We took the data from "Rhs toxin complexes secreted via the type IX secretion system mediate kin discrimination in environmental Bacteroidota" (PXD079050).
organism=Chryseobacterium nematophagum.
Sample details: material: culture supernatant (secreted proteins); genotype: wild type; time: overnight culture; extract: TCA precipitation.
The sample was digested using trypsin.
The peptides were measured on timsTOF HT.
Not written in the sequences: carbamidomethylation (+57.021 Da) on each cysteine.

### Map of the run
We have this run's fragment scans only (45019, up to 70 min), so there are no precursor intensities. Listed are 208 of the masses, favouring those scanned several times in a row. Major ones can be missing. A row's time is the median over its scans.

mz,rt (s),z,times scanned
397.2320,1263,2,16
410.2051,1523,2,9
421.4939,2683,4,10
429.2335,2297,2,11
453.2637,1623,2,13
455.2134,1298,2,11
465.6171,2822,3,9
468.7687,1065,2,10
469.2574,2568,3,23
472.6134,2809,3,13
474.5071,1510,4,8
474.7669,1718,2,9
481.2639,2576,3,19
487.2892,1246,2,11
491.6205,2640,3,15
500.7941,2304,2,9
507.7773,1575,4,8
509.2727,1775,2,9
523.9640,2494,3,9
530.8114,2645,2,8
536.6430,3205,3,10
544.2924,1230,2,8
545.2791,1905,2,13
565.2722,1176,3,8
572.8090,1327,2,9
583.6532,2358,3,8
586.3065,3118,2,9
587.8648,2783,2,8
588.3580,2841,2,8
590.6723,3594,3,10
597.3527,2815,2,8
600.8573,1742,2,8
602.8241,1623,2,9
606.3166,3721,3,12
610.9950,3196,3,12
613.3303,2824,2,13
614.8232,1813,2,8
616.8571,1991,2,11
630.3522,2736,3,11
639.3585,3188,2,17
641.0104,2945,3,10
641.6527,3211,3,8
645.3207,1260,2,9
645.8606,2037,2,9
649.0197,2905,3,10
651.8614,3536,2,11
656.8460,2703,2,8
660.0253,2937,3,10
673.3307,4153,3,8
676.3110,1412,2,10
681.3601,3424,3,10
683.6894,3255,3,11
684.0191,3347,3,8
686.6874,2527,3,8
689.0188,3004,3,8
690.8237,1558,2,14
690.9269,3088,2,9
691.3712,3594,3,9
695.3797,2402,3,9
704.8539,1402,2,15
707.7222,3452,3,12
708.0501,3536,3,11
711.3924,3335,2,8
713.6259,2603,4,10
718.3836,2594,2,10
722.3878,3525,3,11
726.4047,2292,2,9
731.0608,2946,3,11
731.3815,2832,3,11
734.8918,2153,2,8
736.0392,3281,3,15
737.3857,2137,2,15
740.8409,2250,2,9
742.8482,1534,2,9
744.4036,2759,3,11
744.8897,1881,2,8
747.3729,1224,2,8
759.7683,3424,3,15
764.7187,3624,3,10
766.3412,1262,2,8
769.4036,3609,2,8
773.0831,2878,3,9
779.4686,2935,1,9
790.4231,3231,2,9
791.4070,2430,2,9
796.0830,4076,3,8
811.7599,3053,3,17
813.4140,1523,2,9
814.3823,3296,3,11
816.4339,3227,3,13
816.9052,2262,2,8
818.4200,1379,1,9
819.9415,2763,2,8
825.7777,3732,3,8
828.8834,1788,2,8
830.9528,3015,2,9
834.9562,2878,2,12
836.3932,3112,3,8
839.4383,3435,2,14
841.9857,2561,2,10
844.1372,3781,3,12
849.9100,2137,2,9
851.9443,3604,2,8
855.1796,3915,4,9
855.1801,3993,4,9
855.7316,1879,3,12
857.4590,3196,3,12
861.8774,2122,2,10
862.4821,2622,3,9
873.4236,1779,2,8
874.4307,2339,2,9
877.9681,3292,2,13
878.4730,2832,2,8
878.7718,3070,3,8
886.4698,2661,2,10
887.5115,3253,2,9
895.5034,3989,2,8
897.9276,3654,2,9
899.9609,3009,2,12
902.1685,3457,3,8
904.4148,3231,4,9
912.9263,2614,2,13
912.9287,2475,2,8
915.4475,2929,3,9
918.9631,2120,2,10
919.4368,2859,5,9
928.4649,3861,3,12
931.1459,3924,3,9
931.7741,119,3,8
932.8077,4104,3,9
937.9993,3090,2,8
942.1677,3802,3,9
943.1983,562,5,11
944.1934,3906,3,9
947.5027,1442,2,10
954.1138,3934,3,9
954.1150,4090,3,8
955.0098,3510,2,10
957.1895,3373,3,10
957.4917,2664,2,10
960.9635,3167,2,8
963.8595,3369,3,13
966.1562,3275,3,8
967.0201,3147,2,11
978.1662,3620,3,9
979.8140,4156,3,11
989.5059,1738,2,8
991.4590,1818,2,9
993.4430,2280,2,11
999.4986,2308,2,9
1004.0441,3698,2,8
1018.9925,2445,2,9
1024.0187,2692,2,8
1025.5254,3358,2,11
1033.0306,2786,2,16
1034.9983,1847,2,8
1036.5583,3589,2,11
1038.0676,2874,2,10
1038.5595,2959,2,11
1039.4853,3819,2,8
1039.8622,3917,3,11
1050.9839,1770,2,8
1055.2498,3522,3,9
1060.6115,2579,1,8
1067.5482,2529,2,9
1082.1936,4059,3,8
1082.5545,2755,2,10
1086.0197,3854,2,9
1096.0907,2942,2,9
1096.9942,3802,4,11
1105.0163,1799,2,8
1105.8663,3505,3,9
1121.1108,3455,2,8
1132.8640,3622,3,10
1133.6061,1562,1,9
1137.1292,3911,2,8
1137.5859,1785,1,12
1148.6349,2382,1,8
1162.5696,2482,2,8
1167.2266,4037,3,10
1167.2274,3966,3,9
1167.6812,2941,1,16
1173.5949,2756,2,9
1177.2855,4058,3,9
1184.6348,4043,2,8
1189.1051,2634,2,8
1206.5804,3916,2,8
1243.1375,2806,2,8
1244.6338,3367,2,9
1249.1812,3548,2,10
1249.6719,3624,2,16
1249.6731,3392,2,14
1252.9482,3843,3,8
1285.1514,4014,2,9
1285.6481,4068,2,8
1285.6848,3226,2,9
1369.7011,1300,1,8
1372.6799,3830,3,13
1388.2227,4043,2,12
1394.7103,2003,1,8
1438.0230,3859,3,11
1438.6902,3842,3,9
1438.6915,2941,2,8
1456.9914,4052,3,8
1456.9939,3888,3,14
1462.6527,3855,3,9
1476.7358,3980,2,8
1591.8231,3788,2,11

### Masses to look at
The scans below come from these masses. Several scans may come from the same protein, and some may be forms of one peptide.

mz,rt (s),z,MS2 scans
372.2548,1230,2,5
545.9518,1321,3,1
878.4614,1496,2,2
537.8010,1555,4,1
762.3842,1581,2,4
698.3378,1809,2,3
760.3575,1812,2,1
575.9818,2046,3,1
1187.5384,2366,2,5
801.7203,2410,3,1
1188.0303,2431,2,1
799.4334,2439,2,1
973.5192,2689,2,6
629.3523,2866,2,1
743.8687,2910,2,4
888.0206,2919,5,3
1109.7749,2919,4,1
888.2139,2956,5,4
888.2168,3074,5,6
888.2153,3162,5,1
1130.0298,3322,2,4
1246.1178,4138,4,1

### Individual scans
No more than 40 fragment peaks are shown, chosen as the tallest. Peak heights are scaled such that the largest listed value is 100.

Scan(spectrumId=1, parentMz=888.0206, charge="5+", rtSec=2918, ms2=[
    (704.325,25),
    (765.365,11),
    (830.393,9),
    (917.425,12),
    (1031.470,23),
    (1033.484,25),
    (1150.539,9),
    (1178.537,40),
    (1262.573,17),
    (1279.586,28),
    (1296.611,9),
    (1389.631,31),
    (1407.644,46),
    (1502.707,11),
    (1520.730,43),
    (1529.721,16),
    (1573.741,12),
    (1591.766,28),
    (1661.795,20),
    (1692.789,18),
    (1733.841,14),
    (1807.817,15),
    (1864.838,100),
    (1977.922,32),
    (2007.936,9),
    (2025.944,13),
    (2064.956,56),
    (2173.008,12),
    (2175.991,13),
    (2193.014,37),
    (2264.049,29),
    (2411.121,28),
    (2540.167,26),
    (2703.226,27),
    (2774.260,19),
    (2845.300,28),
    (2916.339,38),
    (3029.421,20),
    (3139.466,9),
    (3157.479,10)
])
Assigned peaks: y14 (1529.721) | y14++ (765.365) | y15 (1692.789) | y16 (1807.817) | y17 (1864.838) | y18 (1977.922) | y19 (2064.956) | y20 (2193.014) | y21 (2264.049) | y22 (2411.121) | y23 (2540.167) | y24 (2703.226) | y25 (2774.260) | y26 (2845.300) | y27 (2916.339) | y28 (3029.421) | y29 (3157.479) | b7 (830.393) | b8 (917.425) | b9 (1031.470) | b10 (1178.537) | b11 (1279.586) | b12 (1407.644) | b12++ (704.325) | b13 (1520.730) | b14 (1591.766) | b16 (1733.841) | b18 (2025.944) | b19 (2173.008) | y20-NH3 (2175.991) | y29-H2O (3139.466) | b12-H2O (1389.631) | b13-H2O (1502.707) | b18-H2O (2007.936) | a10 (1150.539)
Likeliest peptide: RPNGYNQSNFTQIAAAYEFAQSIGDYSTNSPNHHGTPPQR
How sure: very strong
From: Metalloprotease (D1632_01470, A0A3M7LD28)

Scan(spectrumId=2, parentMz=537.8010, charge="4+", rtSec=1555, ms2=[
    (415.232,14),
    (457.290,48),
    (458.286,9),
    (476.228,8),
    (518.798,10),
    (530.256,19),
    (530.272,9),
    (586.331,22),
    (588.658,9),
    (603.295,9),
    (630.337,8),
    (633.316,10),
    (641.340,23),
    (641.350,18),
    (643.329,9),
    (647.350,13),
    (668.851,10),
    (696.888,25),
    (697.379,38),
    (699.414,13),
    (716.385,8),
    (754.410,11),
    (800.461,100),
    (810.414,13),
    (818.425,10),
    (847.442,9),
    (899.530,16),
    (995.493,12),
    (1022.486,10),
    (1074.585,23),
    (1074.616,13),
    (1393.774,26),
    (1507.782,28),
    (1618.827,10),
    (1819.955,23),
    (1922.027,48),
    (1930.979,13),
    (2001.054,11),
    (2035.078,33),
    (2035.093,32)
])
Assigned peaks: y4 (457.290) | y5 (586.331) | y6 (699.414) | y7 (800.461) | y8 (899.530) | y9++ (518.798) | y13++ (696.888) | y14 (1507.782) | y15++ (818.425) | y16+++ (588.658) | y18 (1922.027) | y18+++ (641.340) | y19 (2035.093) | y15-NH3 (1618.827) | b14-H2O++ (716.385) | parent++ (1074.585) | internal TGKQ (415.232)
Likeliest peptide: ILTGKQDPTTGHVTLEPGKR
How sure: very strong
From: Probable ATP-binding protein YbiT (D1631_01175, A0A3M7LGC0)

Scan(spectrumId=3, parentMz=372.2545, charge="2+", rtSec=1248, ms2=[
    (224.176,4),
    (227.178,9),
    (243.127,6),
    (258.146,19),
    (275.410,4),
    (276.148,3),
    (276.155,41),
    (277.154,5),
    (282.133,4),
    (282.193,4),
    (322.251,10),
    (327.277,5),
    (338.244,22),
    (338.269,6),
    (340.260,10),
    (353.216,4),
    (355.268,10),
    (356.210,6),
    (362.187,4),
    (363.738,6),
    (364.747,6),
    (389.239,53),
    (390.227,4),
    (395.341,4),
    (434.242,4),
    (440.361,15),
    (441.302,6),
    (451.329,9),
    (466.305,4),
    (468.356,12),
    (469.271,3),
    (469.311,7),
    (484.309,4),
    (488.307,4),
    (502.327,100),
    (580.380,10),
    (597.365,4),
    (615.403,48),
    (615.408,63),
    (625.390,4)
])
Assigned peaks: none made
Likeliest peptide: unidentified

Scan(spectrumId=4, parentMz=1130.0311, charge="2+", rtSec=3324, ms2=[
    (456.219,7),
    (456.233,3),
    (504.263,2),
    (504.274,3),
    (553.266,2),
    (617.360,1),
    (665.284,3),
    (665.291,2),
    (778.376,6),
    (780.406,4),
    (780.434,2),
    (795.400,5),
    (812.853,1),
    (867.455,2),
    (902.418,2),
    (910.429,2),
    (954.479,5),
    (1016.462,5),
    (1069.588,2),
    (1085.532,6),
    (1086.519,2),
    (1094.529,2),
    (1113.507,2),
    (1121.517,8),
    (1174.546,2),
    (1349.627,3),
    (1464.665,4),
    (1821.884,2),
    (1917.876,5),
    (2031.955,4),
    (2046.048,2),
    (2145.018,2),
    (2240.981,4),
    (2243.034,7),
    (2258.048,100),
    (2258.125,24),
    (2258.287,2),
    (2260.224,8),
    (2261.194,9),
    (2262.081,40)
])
Assigned peaks: y4 (504.263) | y5 (617.360) | y6 (780.406) | y7 (867.455) | y8 (954.479) | y9 (1085.532) | y11 (1349.627) | y12 (1464.665) | y15++ (902.418) | y16 (1917.876) | y17 (2031.955) | y17++ (1016.462) | y18 (2145.018) | b4 (456.219) | b5 (553.266) | b7 (795.400) | b8 (910.429) | b10 (1174.546) | b6-NH3 (665.291) | b7-NH3 (778.376) | parent-NH3++ (1121.517)
Likeliest peptide: NINNPEIDTYMSSYIDELK
How sure: very strong
From: Metalloprotease (D1632_01470, A0A3M7LD28)

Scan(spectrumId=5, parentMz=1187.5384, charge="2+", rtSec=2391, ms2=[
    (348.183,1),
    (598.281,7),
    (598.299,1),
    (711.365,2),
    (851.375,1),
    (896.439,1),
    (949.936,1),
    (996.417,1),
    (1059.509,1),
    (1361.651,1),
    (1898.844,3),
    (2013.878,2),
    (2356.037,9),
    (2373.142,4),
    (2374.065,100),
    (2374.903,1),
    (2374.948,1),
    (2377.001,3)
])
Assigned peaks: y4 (348.183) | y6 (598.281) | y7 (711.365) | y9 (896.439) | y10 (1059.509) | y13 (1361.651) | y17 (1898.844) | y17++ (949.936) | y18 (2013.878) | b8-NH3 (996.417) | parent (2374.065)
Likeliest peptide: FVNDPYNYNSTYNAISYSGGK
How sure: strong
From: Metalloprotease (D1632_01470, A0A3M7LD28)

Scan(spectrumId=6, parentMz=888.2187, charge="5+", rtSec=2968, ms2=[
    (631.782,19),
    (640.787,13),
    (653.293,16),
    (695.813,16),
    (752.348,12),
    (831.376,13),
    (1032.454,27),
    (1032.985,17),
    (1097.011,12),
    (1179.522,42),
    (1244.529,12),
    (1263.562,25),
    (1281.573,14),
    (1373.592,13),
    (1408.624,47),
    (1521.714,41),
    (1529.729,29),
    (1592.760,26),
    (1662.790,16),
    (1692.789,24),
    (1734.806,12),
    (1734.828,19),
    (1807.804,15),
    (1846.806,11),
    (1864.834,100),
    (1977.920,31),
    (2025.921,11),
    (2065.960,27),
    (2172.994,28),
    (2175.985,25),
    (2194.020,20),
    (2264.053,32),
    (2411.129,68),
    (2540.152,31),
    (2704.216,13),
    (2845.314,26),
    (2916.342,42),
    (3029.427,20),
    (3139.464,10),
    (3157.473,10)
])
Relative to scan 1, this peptide measures about 0.99 Da heavier. The peaks in common include scan 1's y18, y21, y22, y23, y26, y27, y28 and y29. Shifted by that mass: that scan's b7 to 831.376, b9 to 1032.454, b10 to 1179.522, b12 to 1408.624, b13 to 1521.714.
Assigned peaks: y14 (1529.729) | y15 (1692.789) | y16 (1807.804) | y17 (1864.834) | y18 (1977.920) | y19++ (1032.985) | y20++ (1097.011) | y21 (2264.053) | y22 (2411.129) | y23 (2540.152) | y26 (2845.314) | y27 (2916.342) | y28 (3029.427) | y29 (3157.473) | b7 (831.376) | b9 (1032.454) | b10 (1179.522) | b11++ (640.787) | b12 (1408.624) | b13 (1521.714) | b14 (1592.760) | b16 (1734.828) | y20-NH3 (2175.985) | y29-H2O (3139.464) | y37-H2O++ (2025.921) | b11-H2O++ (631.782) | b12-H2O++ (695.813) | b13-H2O++ (752.348)
Likeliest peptide: RPN(+0.98)GYNQSNFTQIAAAYEFAQSIGDYSTNSPNHHGTPPQR
How sure: weak
Could also be: RPNGYNQ(+0.98)SNFTQIAAAYEFAQSIGDYSTNSPNHHGTPPQR (very weak); RPNGYN(+0.98)QSNFTQIAAAYEFAQSIGDYSTNSPNHHGTPPQR (very weak)
Localization is not certain.
From: Metalloprotease (D1632_01470, A0A3M7LD28)

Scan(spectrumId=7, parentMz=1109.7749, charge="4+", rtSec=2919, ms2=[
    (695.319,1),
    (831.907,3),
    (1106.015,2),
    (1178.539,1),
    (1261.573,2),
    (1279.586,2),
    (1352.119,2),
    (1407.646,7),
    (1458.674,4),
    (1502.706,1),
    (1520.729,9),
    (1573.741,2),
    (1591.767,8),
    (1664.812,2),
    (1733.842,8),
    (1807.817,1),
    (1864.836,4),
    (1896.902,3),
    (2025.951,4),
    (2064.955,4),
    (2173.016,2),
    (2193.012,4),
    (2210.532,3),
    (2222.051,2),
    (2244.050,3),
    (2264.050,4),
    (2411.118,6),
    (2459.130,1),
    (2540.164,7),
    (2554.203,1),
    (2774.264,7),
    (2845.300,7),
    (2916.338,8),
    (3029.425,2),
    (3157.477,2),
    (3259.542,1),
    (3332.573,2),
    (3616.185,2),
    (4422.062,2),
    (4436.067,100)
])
Same neutral mass as scan 1, in a different charge state and at about the same time. The peaks in common include that scan's y21, y22, y23, y25, y26, y27, y28 and y29.
Assigned peaks: y16 (1807.817) | y17 (1864.836) | y19 (2064.955) | y20 (2193.012) | y21 (2264.050) | y22 (2411.118) | y23 (2540.164) | y24++ (1352.119) | y25 (2774.264) | y26 (2845.300) | y27 (2916.338) | y27++ (1458.674) | y28 (3029.425) | y29 (3157.477) | b10 (1178.539) | b11 (1279.586) | b12 (1407.646) | b13 (1520.729) | b14 (1591.767) | b15++ (831.907) | b16 (1733.842) | b17 (1896.902) | b18 (2025.951) | b19 (2173.016) | b20 (2244.050) | b22 (2459.130) | b11-H2O (1261.573) | b12-H2O++ (695.319) | b13-H2O (1502.706) | b14-H2O (1573.741) | b23-H2O (2554.203) | parent (4436.067)
Likeliest peptide: RPNGYNQSNFTQIAAAYEFAQSIGDYSTNSPNHHGTPPQR
How sure: strong
From: Metalloprotease (D1632_01470, A0A3M7LD28)

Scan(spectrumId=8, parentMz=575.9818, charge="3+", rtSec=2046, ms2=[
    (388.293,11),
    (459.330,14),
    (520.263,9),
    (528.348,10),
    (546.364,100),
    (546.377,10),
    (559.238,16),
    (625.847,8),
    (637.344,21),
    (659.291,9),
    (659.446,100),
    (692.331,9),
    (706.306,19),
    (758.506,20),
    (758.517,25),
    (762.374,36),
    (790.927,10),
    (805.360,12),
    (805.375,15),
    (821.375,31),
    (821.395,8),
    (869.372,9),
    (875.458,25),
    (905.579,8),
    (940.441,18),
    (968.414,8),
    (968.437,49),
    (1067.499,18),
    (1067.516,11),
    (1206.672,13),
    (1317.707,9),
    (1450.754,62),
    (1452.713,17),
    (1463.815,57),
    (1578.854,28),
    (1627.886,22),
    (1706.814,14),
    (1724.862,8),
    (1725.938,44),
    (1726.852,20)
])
Assigned peaks: y3 (388.293) | y4 (459.330) | y5 (546.364) | y6 (659.446) | y7 (758.517) | y8 (905.579) | y11 (1206.672) | y13 (1463.815) | b6 (692.331) | b7 (821.375) | b8 (968.437) | b9 (1067.499) | y5-H2O (528.348) | y12-H2O (1317.707) | a8 (940.441) | parent (1725.938)
Likeliest peptide: VYKEGDEFVISALKK
How sure: very strong
From: T9SS C-terminal target domain-containing protein (D1632_13735, A0A3M7L7E2)

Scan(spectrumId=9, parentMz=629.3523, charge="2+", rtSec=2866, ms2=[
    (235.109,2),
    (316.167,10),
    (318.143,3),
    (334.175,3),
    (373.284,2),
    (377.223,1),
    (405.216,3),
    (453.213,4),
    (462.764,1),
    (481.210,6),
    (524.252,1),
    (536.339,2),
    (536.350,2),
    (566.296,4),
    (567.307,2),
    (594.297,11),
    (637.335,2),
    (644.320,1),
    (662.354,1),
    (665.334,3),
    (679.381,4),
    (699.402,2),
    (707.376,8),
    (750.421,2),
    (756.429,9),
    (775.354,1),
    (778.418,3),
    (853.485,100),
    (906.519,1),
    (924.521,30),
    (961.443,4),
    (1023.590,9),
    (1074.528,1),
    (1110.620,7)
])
Assigned peaks: y3 (373.284) | y4 (536.339) | y5 (699.402) | y6 (756.429) | y7 (853.485) | y8 (924.521) | y8++ (462.764) | y9 (1023.590) | y10 (1110.620) | b2 (235.109) | b3 (334.175) | b4 (405.216) | b3-H2O (316.167) | internal PGY (318.143) | internal PGYY (481.210) | internal PGYYL (594.297) | internal PGYYLL (707.376)
Likeliest peptide: FSVAPGYYLLK
How sure: very strong
From: T9SS C-terminal target domain-containing protein (D1632_13735, A0A3M7L7E2)

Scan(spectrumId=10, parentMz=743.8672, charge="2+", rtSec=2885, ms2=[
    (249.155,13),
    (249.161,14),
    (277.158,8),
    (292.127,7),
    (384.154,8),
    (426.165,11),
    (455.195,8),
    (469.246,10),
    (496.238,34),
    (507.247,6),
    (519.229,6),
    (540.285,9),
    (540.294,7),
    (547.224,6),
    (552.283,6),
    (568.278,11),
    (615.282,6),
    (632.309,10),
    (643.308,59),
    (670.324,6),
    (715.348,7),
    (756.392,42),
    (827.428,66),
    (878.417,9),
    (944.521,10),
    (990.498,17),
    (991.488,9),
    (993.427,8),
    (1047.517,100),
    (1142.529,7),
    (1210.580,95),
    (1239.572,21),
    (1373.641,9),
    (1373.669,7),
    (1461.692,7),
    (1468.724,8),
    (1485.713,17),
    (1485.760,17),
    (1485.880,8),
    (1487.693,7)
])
Assigned peaks: y4 (496.238) | y5 (643.308) | y6 (756.392) | y7 (827.428) | y8 (990.498) | y9 (1047.517) | y10 (1210.580) | y11 (1373.641) | b2 (277.158) | b8 (991.488) | a2 (249.161) | internal GYA (292.127) | internal YYG (384.154) | internal FYD (426.165) | internal YGYA (455.195)
Likeliest peptide: IYYGYAIFYDAK
How sure: very strong
From: Metalloprotease (D1632_01470, A0A3M7LD28)

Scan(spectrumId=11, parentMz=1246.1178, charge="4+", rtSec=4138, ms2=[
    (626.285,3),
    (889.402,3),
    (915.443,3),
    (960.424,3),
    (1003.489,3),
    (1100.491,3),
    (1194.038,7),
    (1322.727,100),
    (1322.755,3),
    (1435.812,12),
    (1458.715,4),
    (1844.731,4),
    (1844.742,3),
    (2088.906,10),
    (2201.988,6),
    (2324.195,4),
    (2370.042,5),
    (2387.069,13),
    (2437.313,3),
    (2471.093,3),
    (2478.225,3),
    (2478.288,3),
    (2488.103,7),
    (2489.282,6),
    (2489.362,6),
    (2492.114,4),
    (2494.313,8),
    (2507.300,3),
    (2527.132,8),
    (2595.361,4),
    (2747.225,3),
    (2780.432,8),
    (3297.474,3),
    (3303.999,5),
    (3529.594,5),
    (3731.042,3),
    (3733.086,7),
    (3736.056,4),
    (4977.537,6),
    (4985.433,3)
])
Assigned peaks: none made
Likeliest peptide: unknown

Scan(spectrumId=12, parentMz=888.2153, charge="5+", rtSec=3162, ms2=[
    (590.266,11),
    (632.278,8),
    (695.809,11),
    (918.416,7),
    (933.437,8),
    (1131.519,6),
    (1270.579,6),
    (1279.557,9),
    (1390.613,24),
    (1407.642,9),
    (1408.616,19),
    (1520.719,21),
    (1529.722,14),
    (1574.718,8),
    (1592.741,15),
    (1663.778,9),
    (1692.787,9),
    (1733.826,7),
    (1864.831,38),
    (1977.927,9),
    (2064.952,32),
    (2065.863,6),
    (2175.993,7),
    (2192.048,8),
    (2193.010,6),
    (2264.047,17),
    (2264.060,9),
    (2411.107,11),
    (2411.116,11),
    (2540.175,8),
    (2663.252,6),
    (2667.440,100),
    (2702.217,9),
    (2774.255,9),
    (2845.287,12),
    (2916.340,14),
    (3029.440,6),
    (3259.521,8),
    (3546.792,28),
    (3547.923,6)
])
Relative to scan 7, this peptide measures about 0.97 Da heavier. Shared peaks include scan 7's y20, y21, y22, y23, y25, y26, y27 and y28. Shifted by that mass: that scan's b12 to 1408.616, b14 to 1592.741.
Assigned peaks: y14 (1529.722) | y15 (1692.787) | y17 (1864.831) | y18 (1977.927) | y19 (2064.952) | y20 (2193.010) | y21 (2264.047) | y22 (2411.116) | y23 (2540.175) | y23++ (1270.579) | y25 (2774.255) | y26 (2845.287) | y27 (2916.340) | y28 (3029.440) | b8 (918.416) | b10++ (590.266) | b12 (1408.616) | b14 (1592.741) | b15 (1663.778) | y20-NH3 (2175.993) | b11-NH3++ (632.278) | b12-H2O (1390.613) | b12-H2O++ (695.809) | b14-H2O (1574.718)
Likeliest peptide: RPN(+0.98)GYNQSNFTQIAAAYEFAQSIGDYSTNSPNHHGTPPQR
How sure: weak
Could also be: RPNGYNQ(+0.98)SNFTQIAAAYEFAQSIGDYSTNSPNHHGTPPQR (very weak); RPNGYN(+0.98)QSNFTQIAAAYEFAQSIGDYSTNSPNHHGTPPQR (very weak)
Localization is not certain.
From: Metalloprotease (D1632_01470, A0A3M7LD28)

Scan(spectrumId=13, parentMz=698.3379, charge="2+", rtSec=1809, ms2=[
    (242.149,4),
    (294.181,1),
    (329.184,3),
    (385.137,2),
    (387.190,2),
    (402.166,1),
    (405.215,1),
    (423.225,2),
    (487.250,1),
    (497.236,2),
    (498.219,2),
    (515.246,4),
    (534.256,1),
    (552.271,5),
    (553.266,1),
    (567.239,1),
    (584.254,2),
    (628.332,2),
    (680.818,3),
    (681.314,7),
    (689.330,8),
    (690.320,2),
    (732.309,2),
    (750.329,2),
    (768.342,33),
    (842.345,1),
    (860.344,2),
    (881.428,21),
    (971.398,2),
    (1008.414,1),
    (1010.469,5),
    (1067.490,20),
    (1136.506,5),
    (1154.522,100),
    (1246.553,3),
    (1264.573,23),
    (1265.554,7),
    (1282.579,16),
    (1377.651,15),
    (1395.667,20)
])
Assigned peaks: y2 (294.181) | y3 (423.225) | y4 (552.271) | y5 (681.314) | y6 (768.342) | y7 (881.428) | y8 (1010.469) | y9 (1067.490) | y9++ (534.256) | y10 (1154.522) | y11 (1282.579) | b2 (242.149) | b3 (329.184) | b5 (515.246) | b6 (628.332) | y3-H2O (405.215) | y6-H2O (750.329) | y10-H2O (1136.506) | y11-H2O (1264.573) | y11-NH3 (1265.554) | b5-H2O (497.236) | b5-NH3 (498.219) | a5 (487.250) | parent-H2O++ (689.330) | parent (1395.667) | internal SGEI (387.190)
Likeliest peptide: IQSGEISEEEFK
How sure: very strong
From: Metalloprotease (D1632_01470, A0A3M7LD28)

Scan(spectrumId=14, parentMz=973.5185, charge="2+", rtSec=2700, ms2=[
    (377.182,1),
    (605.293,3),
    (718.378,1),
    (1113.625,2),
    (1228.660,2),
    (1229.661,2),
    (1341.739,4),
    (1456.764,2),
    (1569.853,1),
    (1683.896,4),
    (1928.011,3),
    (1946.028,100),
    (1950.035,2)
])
Assigned peaks: none made
Likeliest peptide: unidentified

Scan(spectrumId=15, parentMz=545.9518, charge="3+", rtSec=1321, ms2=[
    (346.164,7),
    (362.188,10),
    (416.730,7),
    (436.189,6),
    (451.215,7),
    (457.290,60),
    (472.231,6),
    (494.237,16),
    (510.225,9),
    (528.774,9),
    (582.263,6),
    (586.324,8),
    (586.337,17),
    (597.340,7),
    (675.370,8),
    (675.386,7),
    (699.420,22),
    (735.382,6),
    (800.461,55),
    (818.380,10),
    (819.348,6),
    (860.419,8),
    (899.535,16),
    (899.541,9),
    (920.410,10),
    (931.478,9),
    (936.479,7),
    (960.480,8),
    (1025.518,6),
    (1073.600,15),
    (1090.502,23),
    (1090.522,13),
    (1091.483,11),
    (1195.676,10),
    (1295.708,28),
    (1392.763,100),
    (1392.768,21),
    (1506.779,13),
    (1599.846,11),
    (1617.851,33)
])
Relative to scan 2, the neutral mass is about 512.34 Da lighter. The peaks in common include that scan's y4, y5, y6, y7 and y8.
Assigned peaks: y4 (457.290) | y5 (586.324) | y6 (699.420) | y7 (800.461) | y8 (899.535) | y12 (1295.708) | y13 (1392.763) | b8-H2O (818.380) | b9-NH3 (920.410) | internal PTTGH (494.237)
Likeliest peptide: QDPTTGHVTLEPGKR
How sure: very strong
From: Probable ATP-binding protein YbiT (D1631_01175, A0A3M7LGC0)

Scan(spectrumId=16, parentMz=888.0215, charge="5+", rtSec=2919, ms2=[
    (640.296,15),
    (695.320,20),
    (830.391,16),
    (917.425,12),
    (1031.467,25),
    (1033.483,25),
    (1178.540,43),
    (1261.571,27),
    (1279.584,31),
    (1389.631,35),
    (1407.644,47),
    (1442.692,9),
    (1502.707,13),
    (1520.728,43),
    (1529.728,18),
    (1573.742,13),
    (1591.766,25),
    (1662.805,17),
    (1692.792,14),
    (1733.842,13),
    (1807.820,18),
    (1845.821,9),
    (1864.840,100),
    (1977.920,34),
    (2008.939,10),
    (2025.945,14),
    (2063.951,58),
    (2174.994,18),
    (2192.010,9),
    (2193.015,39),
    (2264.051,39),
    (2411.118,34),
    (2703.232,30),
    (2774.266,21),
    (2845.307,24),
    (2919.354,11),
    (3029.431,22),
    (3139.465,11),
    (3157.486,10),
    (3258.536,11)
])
Same neutral mass as scan 7, in a different charge state and at about the same time. Recurring here: that scan's y17, y20, y21, y22, y25, y26, y28 and y29.
Assigned peaks: y13 (1442.692) | y14 (1529.728) | y15 (1692.792) | y16 (1807.820) | y17 (1864.840) | y18 (1977.920) | y20 (2193.015) | y21 (2264.051) | y22 (2411.118) | y24 (2703.232) | y25 (2774.266) | y26 (2845.307) | y28 (3029.431) | y29 (3157.486) | y30 (3258.536) | b7 (830.391) | b8 (917.425) | b9 (1031.467) | b10 (1178.540) | b11 (1279.584) | b11++ (640.296) | b12 (1407.644) | b13 (1520.728) | b14 (1591.766) | b15 (1662.805) | b16 (1733.842) | b18 (2025.945) | y20-H2O (2174.994) | y29-H2O (3139.465) | b11-H2O (1261.571) | b12-H2O (1389.631) | b12-H2O++ (695.320) | b13-H2O (1502.707) | b18-NH3 (2008.939)
Likeliest peptide: RPNGYNQSNFTQIAAAYEFAQSIGDYSTNSPNHHGTPPQR
How sure: strong
From: Metalloprotease (D1632_01470, A0A3M7LD28)

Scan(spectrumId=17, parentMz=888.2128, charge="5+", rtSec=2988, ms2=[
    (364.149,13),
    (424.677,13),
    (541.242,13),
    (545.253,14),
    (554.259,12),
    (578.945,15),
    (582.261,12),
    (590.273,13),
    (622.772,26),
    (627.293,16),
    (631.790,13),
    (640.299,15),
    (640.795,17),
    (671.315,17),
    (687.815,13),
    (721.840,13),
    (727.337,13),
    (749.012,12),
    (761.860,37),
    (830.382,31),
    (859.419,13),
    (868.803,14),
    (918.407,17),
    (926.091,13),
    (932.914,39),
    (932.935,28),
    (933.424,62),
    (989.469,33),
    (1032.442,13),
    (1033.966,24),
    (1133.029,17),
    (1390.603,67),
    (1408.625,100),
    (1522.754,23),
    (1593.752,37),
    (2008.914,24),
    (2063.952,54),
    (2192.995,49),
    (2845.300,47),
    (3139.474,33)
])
Relative to scan 16, the neutral mass is about 0.96 Da heavier. Recurring here: scan 16's y20 and y26. Moved by the same mass: scan 16's b9 to 1032.442, b12 to 1408.625.
Assigned peaks: y12++ (671.315) | y13++ (721.840) | y17++ (932.914) | y18++ (989.469) | y20 (2192.995) | y26 (2845.300) | b8 (918.407) | b9 (1032.442) | b10++ (590.273) | b11++ (640.795) | b12 (1408.625) | y29-H2O (3139.474) | b11-H2O++ (631.790) | b12-H2O (1390.603) | b18-H2O (2008.914) | internal AYE (364.149) | y17++ isotope (933.424)
Likeliest peptide: RPN(+0.98)GYNQSNFTQIAAAYEFAQSIGDYSTNSPNHHGTPPQR
How sure: weak
Could also be: RPNGYNQSN(+0.98)FTQIAAAYEFAQSIGDYSTNSPNHHGTPPQR (very weak); RPNGYNQ(+0.98)SNFTQIAAAYEFAQSIGDYSTNSPNHHGTPPQR (very weak); RPNGYN(+0.98)QSNFTQIAAAYEFAQSIGDYSTNSPNHHGTPPQR (very weak)
Localization is not certain.
From: Metalloprotease (D1632_01470, A0A3M7LD28), if the peptide is right

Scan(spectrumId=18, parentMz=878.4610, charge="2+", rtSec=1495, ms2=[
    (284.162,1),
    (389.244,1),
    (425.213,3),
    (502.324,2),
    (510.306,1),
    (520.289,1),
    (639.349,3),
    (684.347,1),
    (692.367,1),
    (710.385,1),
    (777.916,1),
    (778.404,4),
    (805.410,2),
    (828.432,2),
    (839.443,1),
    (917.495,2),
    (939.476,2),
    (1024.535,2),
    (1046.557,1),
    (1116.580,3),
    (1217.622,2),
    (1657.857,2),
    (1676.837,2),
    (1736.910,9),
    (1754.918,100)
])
Assigned peaks: none made
Likeliest peptide: none found
Part of the spectrum fits: VTHSLTAQGKDDLIEK, charge 2, m/z 877.97; its peaks: b4 (425.213) | y4 (502.324) | b6 (639.349) | b7 (710.385) | y8 (917.495)

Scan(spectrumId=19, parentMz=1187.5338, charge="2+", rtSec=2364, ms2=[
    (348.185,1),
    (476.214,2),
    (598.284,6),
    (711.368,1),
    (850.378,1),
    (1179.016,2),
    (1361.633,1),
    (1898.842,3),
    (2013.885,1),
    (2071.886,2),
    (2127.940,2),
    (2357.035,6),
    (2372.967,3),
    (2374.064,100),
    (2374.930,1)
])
The same precursor as scan 5 and at about the same time. Shared peaks include scan 5's y4, y6, y7, y13, y17 and y18.
Assigned peaks: y4 (348.185) | y6 (598.284) | y7 (711.368) | y13 (1361.633) | y17 (1898.842) | y18 (2013.885) | y19 (2127.940) | b4 (476.214) | b7 (850.378) | parent-NH3++ (1179.016) | parent (2374.064)
Likeliest peptide: FVNDPYNYNSTYNAISYSGGK
How sure: strong
From: Metalloprotease (D1632_01470, A0A3M7LD28)

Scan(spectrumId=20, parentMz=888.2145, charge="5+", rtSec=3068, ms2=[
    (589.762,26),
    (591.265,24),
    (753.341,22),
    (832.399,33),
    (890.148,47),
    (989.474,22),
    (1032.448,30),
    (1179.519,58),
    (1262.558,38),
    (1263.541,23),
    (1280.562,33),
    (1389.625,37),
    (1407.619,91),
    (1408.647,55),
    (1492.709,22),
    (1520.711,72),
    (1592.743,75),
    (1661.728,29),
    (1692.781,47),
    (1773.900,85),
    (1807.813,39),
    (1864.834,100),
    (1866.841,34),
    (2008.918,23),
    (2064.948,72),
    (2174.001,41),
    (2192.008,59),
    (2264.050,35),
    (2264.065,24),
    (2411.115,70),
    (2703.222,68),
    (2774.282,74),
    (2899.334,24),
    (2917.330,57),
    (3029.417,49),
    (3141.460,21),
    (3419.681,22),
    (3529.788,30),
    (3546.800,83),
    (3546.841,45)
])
Relative to scan 16, the neutral mass is about 0.97 Da heavier. Shared peaks include scan 16's y15, y16, y17, y21, y22, y24, y25 and y28. Shifted by that mass: scan 16's b9 to 1032.448, b10 to 1179.519, b11 to 1280.562, b14 to 1592.743.
Assigned peaks: y15 (1692.781) | y16 (1807.813) | y17 (1864.834) | y18++ (989.474) | y19 (2064.948) | y21 (2264.050) | y22 (2411.115) | y24 (2703.222) | y25 (2774.282) | y28 (3029.417) | b9 (1032.448) | b10 (1179.519) | b11 (1280.562) | b14 (1592.743) | b15++ (832.399) | b19 (2174.001) | y27-NH3 (2899.334) | b11-H2O (1262.558) | b11-NH3 (1263.541) | b18-H2O (2008.918)
Likeliest peptide: RPN(+0.98)GYNQSNFTQIAAAYEFAQSIGDYSTNSPNHHGTPPQR
How sure: weak
Could also be: RPNGYNQSN(+0.98)FTQIAAAYEFAQSIGDYSTNSPNHHGTPPQR (very weak); RPNGYNQ(+0.98)SNFTQIAAAYEFAQSIGDYSTNSPNHHGTPPQR (very weak); RPNGYN(+0.98)QSNFTQIAAAYEFAQSIGDYSTNSPNHHGTPPQR (very weak)
Localization is not certain.
From: Metalloprotease (D1632_01470, A0A3M7LD28)

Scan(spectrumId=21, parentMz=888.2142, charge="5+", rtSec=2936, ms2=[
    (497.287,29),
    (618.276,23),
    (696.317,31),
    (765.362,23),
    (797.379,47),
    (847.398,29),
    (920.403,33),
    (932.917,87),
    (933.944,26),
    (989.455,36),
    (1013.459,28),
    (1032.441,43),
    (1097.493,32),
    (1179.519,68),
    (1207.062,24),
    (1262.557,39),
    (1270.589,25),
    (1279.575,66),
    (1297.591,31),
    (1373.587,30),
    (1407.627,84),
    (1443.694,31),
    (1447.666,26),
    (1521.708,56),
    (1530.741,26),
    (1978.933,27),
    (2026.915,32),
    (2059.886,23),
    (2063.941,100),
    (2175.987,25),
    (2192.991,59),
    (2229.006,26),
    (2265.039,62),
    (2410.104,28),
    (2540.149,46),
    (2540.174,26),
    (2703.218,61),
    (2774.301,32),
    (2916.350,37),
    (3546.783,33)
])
Compared with scan 16, the neutral mass is about 0.96 Da heavier. Shared peaks include that scan's y20, y24 and y25. Moved by the same mass: that scan's b9 to 1032.441, b10 to 1179.519, b13 to 1521.708, b18 to 2026.915.
Assigned peaks: y4 (497.287) | y14++ (765.362) | y17++ (932.917) | y18++ (989.455) | y20 (2192.991) | y23 (2540.149) | y23++ (1270.589) | y23+++ (847.398) | y24 (2703.218) | y25 (2774.301) | y27 (2916.350) | b9 (1032.441) | b10 (1179.519) | b13 (1521.708) | b18 (2026.915) | y20-NH3 (2175.987) | b11-H2O (1262.557)
Likeliest peptide: RPN(+0.98)GYNQSNFTQIAAAYEFAQSIGDYSTNSPNHHGTPPQR
How sure: weak
Could also be: RPNGYNQSN(+0.98)FTQIAAAYEFAQSIGDYSTNSPNHHGTPPQR (very weak); RPNGYNQ(+0.98)SNFTQIAAAYEFAQSIGDYSTNSPNHHGTPPQR (very weak); RPNGYN(+0.98)QSNFTQIAAAYEFAQSIGDYSTNSPNHHGTPPQR (very weak)
Localization is not certain.
From: Metalloprotease (D1632_01470, A0A3M7LD28)

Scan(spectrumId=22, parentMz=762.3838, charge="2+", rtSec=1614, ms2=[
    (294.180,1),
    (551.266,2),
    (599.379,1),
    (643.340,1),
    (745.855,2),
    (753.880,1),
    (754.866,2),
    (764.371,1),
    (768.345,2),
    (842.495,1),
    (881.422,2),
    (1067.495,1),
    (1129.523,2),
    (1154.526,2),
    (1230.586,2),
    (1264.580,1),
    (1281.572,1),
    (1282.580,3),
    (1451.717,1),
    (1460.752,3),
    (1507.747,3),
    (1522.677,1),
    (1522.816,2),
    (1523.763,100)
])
Relative to scan 13, the neutral mass is about 128.09 Da heavier. Recurring here: scan 13's y2, y6, y7, y9, y10 and y11. Moved by the same mass: scan 13's b5 to 643.340 (b6 here).
Assigned peaks: y2 (294.180) | y6 (768.345) | y7 (881.422) | y9 (1067.495) | y10 (1154.526) | y11 (1282.580) | b6 (643.340) | b10++ (551.266) | b11 (1230.586) | y11-H2O (1264.580) | parent-NH3++ (753.880) | parent (1523.763)
Likeliest peptide: KIQSGEISEEEFK
How sure: strong
From: Metalloprotease (D1632_01470, A0A3M7LD28)

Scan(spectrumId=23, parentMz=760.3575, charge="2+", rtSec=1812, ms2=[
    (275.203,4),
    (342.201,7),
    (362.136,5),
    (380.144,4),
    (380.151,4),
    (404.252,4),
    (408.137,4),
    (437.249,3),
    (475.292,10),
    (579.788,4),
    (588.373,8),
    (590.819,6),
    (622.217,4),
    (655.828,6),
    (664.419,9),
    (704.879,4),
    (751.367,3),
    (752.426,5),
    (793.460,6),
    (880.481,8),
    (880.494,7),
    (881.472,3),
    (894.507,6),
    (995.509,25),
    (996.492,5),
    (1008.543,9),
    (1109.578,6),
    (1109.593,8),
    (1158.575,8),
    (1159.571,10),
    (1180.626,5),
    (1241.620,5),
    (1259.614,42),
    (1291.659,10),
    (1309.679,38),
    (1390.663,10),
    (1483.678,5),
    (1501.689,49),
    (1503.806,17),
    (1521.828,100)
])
Assigned peaks: y3 (404.252) | y4 (475.292) | y5 (588.373) | y7 (880.481) | y8 (995.509) | y9 (1158.575) | y9++ (579.788) | y10 (1259.614) | y11 (1390.663) | b3 (362.136) | y10-H2O (1241.620) | b5-H2O (622.217) | internal TYD (380.144) | y9 isotope (1159.571)
Likeliest peptide: EMTYDEYLAEKK
How sure: very strong
From: Probable ATP-binding protein YbiT (D1631_01175, A0A3M7LGC0)

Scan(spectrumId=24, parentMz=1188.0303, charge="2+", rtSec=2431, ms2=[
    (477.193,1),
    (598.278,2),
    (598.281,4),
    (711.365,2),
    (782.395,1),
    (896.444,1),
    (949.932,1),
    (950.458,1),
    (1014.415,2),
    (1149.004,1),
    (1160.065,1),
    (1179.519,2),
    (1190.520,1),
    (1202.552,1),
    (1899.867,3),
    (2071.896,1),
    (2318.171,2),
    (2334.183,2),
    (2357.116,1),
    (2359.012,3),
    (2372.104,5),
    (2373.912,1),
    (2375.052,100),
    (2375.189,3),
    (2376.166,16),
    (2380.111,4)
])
Relative to scan 5, the neutral mass is about 0.98 Da heavier. The peaks in common include scan 5's y6, y7, y9 and y17++.
Assigned peaks: y6 (598.281) | y7 (711.365) | y8 (782.395) | y9 (896.444) | y17++ (949.932) | b4 (477.193) | b8 (1014.415) | parent-NH3++ (1179.519)
Likeliest peptide: FVN(+0.98)DPYNYNSTYNAISYSGGK
How sure: strong
From: Metalloprotease (D1632_01470, A0A3M7LD28)

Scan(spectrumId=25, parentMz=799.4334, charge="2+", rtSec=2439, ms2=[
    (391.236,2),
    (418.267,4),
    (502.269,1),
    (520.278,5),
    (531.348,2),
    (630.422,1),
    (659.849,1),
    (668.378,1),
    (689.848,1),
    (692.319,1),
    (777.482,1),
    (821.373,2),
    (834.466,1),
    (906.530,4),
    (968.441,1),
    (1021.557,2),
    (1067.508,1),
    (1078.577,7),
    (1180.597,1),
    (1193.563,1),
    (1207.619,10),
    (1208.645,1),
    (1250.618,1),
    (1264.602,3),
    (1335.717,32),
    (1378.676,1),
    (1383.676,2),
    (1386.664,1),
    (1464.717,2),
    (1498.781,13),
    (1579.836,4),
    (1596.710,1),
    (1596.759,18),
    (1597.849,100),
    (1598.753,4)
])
Against scan 8, the neutral mass is about 128.07 Da lighter. The peaks in common include that scan's b6, b7, b8 and b9. Shifted by that mass: scan 8's y11 to 1078.577 (y10 here), y13 to 1335.717 (y12 here).
Assigned peaks: y4 (418.267) | y5 (531.348) | y6 (630.422) | y7 (777.482) | y8 (906.530) | y9 (1021.557) | y10 (1078.577) | y11 (1207.619) | y12 (1335.717) | y13 (1498.781) | b3 (391.236) | b4 (520.278) | b6 (692.319) | b7 (821.373) | b8 (968.441) | b9 (1067.508) | b10 (1180.597) | y12-NH3++ (659.849) | b4-H2O (502.269) | b11-NH3 (1250.618) | parent (1597.849)
Likeliest peptide: VYKEGDEFVISALK
How sure: very strong
From: T9SS C-terminal target domain-containing protein (D1632_13735, A0A3M7L7E2)

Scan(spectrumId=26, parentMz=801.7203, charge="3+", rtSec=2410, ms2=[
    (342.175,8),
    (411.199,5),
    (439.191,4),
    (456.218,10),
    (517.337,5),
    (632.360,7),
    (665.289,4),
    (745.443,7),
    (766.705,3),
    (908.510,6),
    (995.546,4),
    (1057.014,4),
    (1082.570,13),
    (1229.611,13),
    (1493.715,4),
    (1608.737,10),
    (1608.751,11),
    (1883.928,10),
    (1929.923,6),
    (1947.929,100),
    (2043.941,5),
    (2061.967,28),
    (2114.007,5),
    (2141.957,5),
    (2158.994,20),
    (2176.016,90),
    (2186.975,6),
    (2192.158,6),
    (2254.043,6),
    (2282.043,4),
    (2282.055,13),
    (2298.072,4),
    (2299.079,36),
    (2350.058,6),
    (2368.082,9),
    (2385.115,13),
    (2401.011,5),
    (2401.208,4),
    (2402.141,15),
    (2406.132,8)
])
Against scan 4, the neutral mass is about 144.09 Da heavier. Recurring here: that scan's b4. Moved by the same mass: scan 4's y9 to 1229.611 (y10 here), y11 to 1493.715 (y12 here), y12 to 1608.751 (y13 here), y16 to 2061.967 (y17 here), y17 to 2176.016 (y18 here).
Assigned peaks: y4 (517.337) | y5 (632.360) | y6 (745.443) | y7 (908.510) | y8 (995.546) | y9 (1082.570) | y10 (1229.611) | y12 (1493.715) | y13 (1608.751) | y16 (1947.929) | y17 (2061.967) | y18 (2176.016) | b3 (342.175) | b4 (456.218) | y16-CH4SO (1883.928) | y16-H2O (1929.923) | y17-H2O (2043.941) | y18-NH3 (2158.994) | b4-NH3 (439.191) | b6-NH3 (665.289)
Likeliest peptide: NINNPEIDTYM(+15.99)SSYIDELKK
How sure: very strong
From: Metalloprotease (D1632_01470, A0A3M7LD28)

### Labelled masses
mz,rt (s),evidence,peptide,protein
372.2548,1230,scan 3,unknown,-
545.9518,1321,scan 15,QDPTTGHVTLEPGKR,Probable ATP-binding protein YbiT (A0A3M7LGC0)
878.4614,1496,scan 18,unknown,-
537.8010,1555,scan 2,ILTGKQDPTTGHVTLEPGKR,Probable ATP-binding protein YbiT (A0A3M7LGC0)
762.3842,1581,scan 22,KIQSGEISEEEFK,Metalloprotease (A0A3M7LD28)
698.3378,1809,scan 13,IQSGEISEEEFK,Metalloprotease (A0A3M7LD28)
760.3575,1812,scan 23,EMTYDEYLAEKK,Probable ATP-binding protein YbiT (A0A3M7LGC0)
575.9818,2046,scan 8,VYKEGDEFVISALKK,T9SS C-terminal target domain-containing protein (A0A3M7L7E2)
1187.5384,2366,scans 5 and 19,FVNDPYNYNSTYNAISYSGGK,Metalloprotease (A0A3M7LD28)
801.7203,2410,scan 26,NINNPEIDTYM(+15.99)SSYIDELKK,Metalloprotease (A0A3M7LD28)
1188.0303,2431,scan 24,FVN(+0.98)DPYNYNSTYNAISYSGGK,Metalloprotease (A0A3M7LD28)
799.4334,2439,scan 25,VYKEGDEFVISALK,T9SS C-terminal target domain-containing protein (A0A3M7L7E2)
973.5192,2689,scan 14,unknown,-
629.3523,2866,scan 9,FSVAPGYYLLK,T9SS C-terminal target domain-containing protein (A0A3M7L7E2)
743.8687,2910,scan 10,IYYGYAIFYDAK,Metalloprotease (A0A3M7LD28)
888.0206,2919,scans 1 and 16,RPNGYNQSNFTQIAAAYEFAQSIGDYSTNSPNHHGTPPQR,Metalloprotease (A0A3M7LD28)
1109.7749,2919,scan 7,RPNGYNQSNFTQIAAAYEFAQSIGDYSTNSPNHHGTPPQR,Metalloprotease (A0A3M7LD28)
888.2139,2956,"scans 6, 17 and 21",RPN(+0.98)GYNQSNFTQIAAAYEFAQSIGDYSTNSPNHHGTPPQR (site uncertain),Metalloprotease (A0A3M7LD28)
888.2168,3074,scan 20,RPN(+0.98)GYNQSNFTQIAAAYEFAQSIGDYSTNSPNHHGTPPQR (site uncertain),Metalloprotease (A0A3M7LD28)
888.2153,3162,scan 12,RPN(+0.98)GYNQSNFTQIAAAYEFAQSIGDYSTNSPNHHGTPPQR (site uncertain),Metalloprotease (A0A3M7LD28)
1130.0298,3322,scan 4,NINNPEIDTYMSSYIDELK,Metalloprotease (A0A3M7LD28)
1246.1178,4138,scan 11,unknown,-

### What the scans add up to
- Scans 1, 4, 5, 6, 7, 10, 12, 13, 16, 19, 20, 21, 22, 24 and 26: 7 peptides of Metalloprotease (D1632_01470, A0A3M7LD28). These scans cover residues 98-130, 181-220 and 261-292 of its 295 residues. Scan 17 may belong here too.
- Scans 2, 15 and 23: 3 peptides of Probable ATP-binding protein YbiT (D1631_01175, A0A3M7LGC0). These scans cover residues 46-65 and 519-530 of its 540 residues.
- Scans 8, 9 and 25: 3 peptides of T9SS C-terminal target domain-containing protein (D1632_13735, A0A3M7L7E2). These scans cover residues 725-739 and 765-775 of its 789 residues.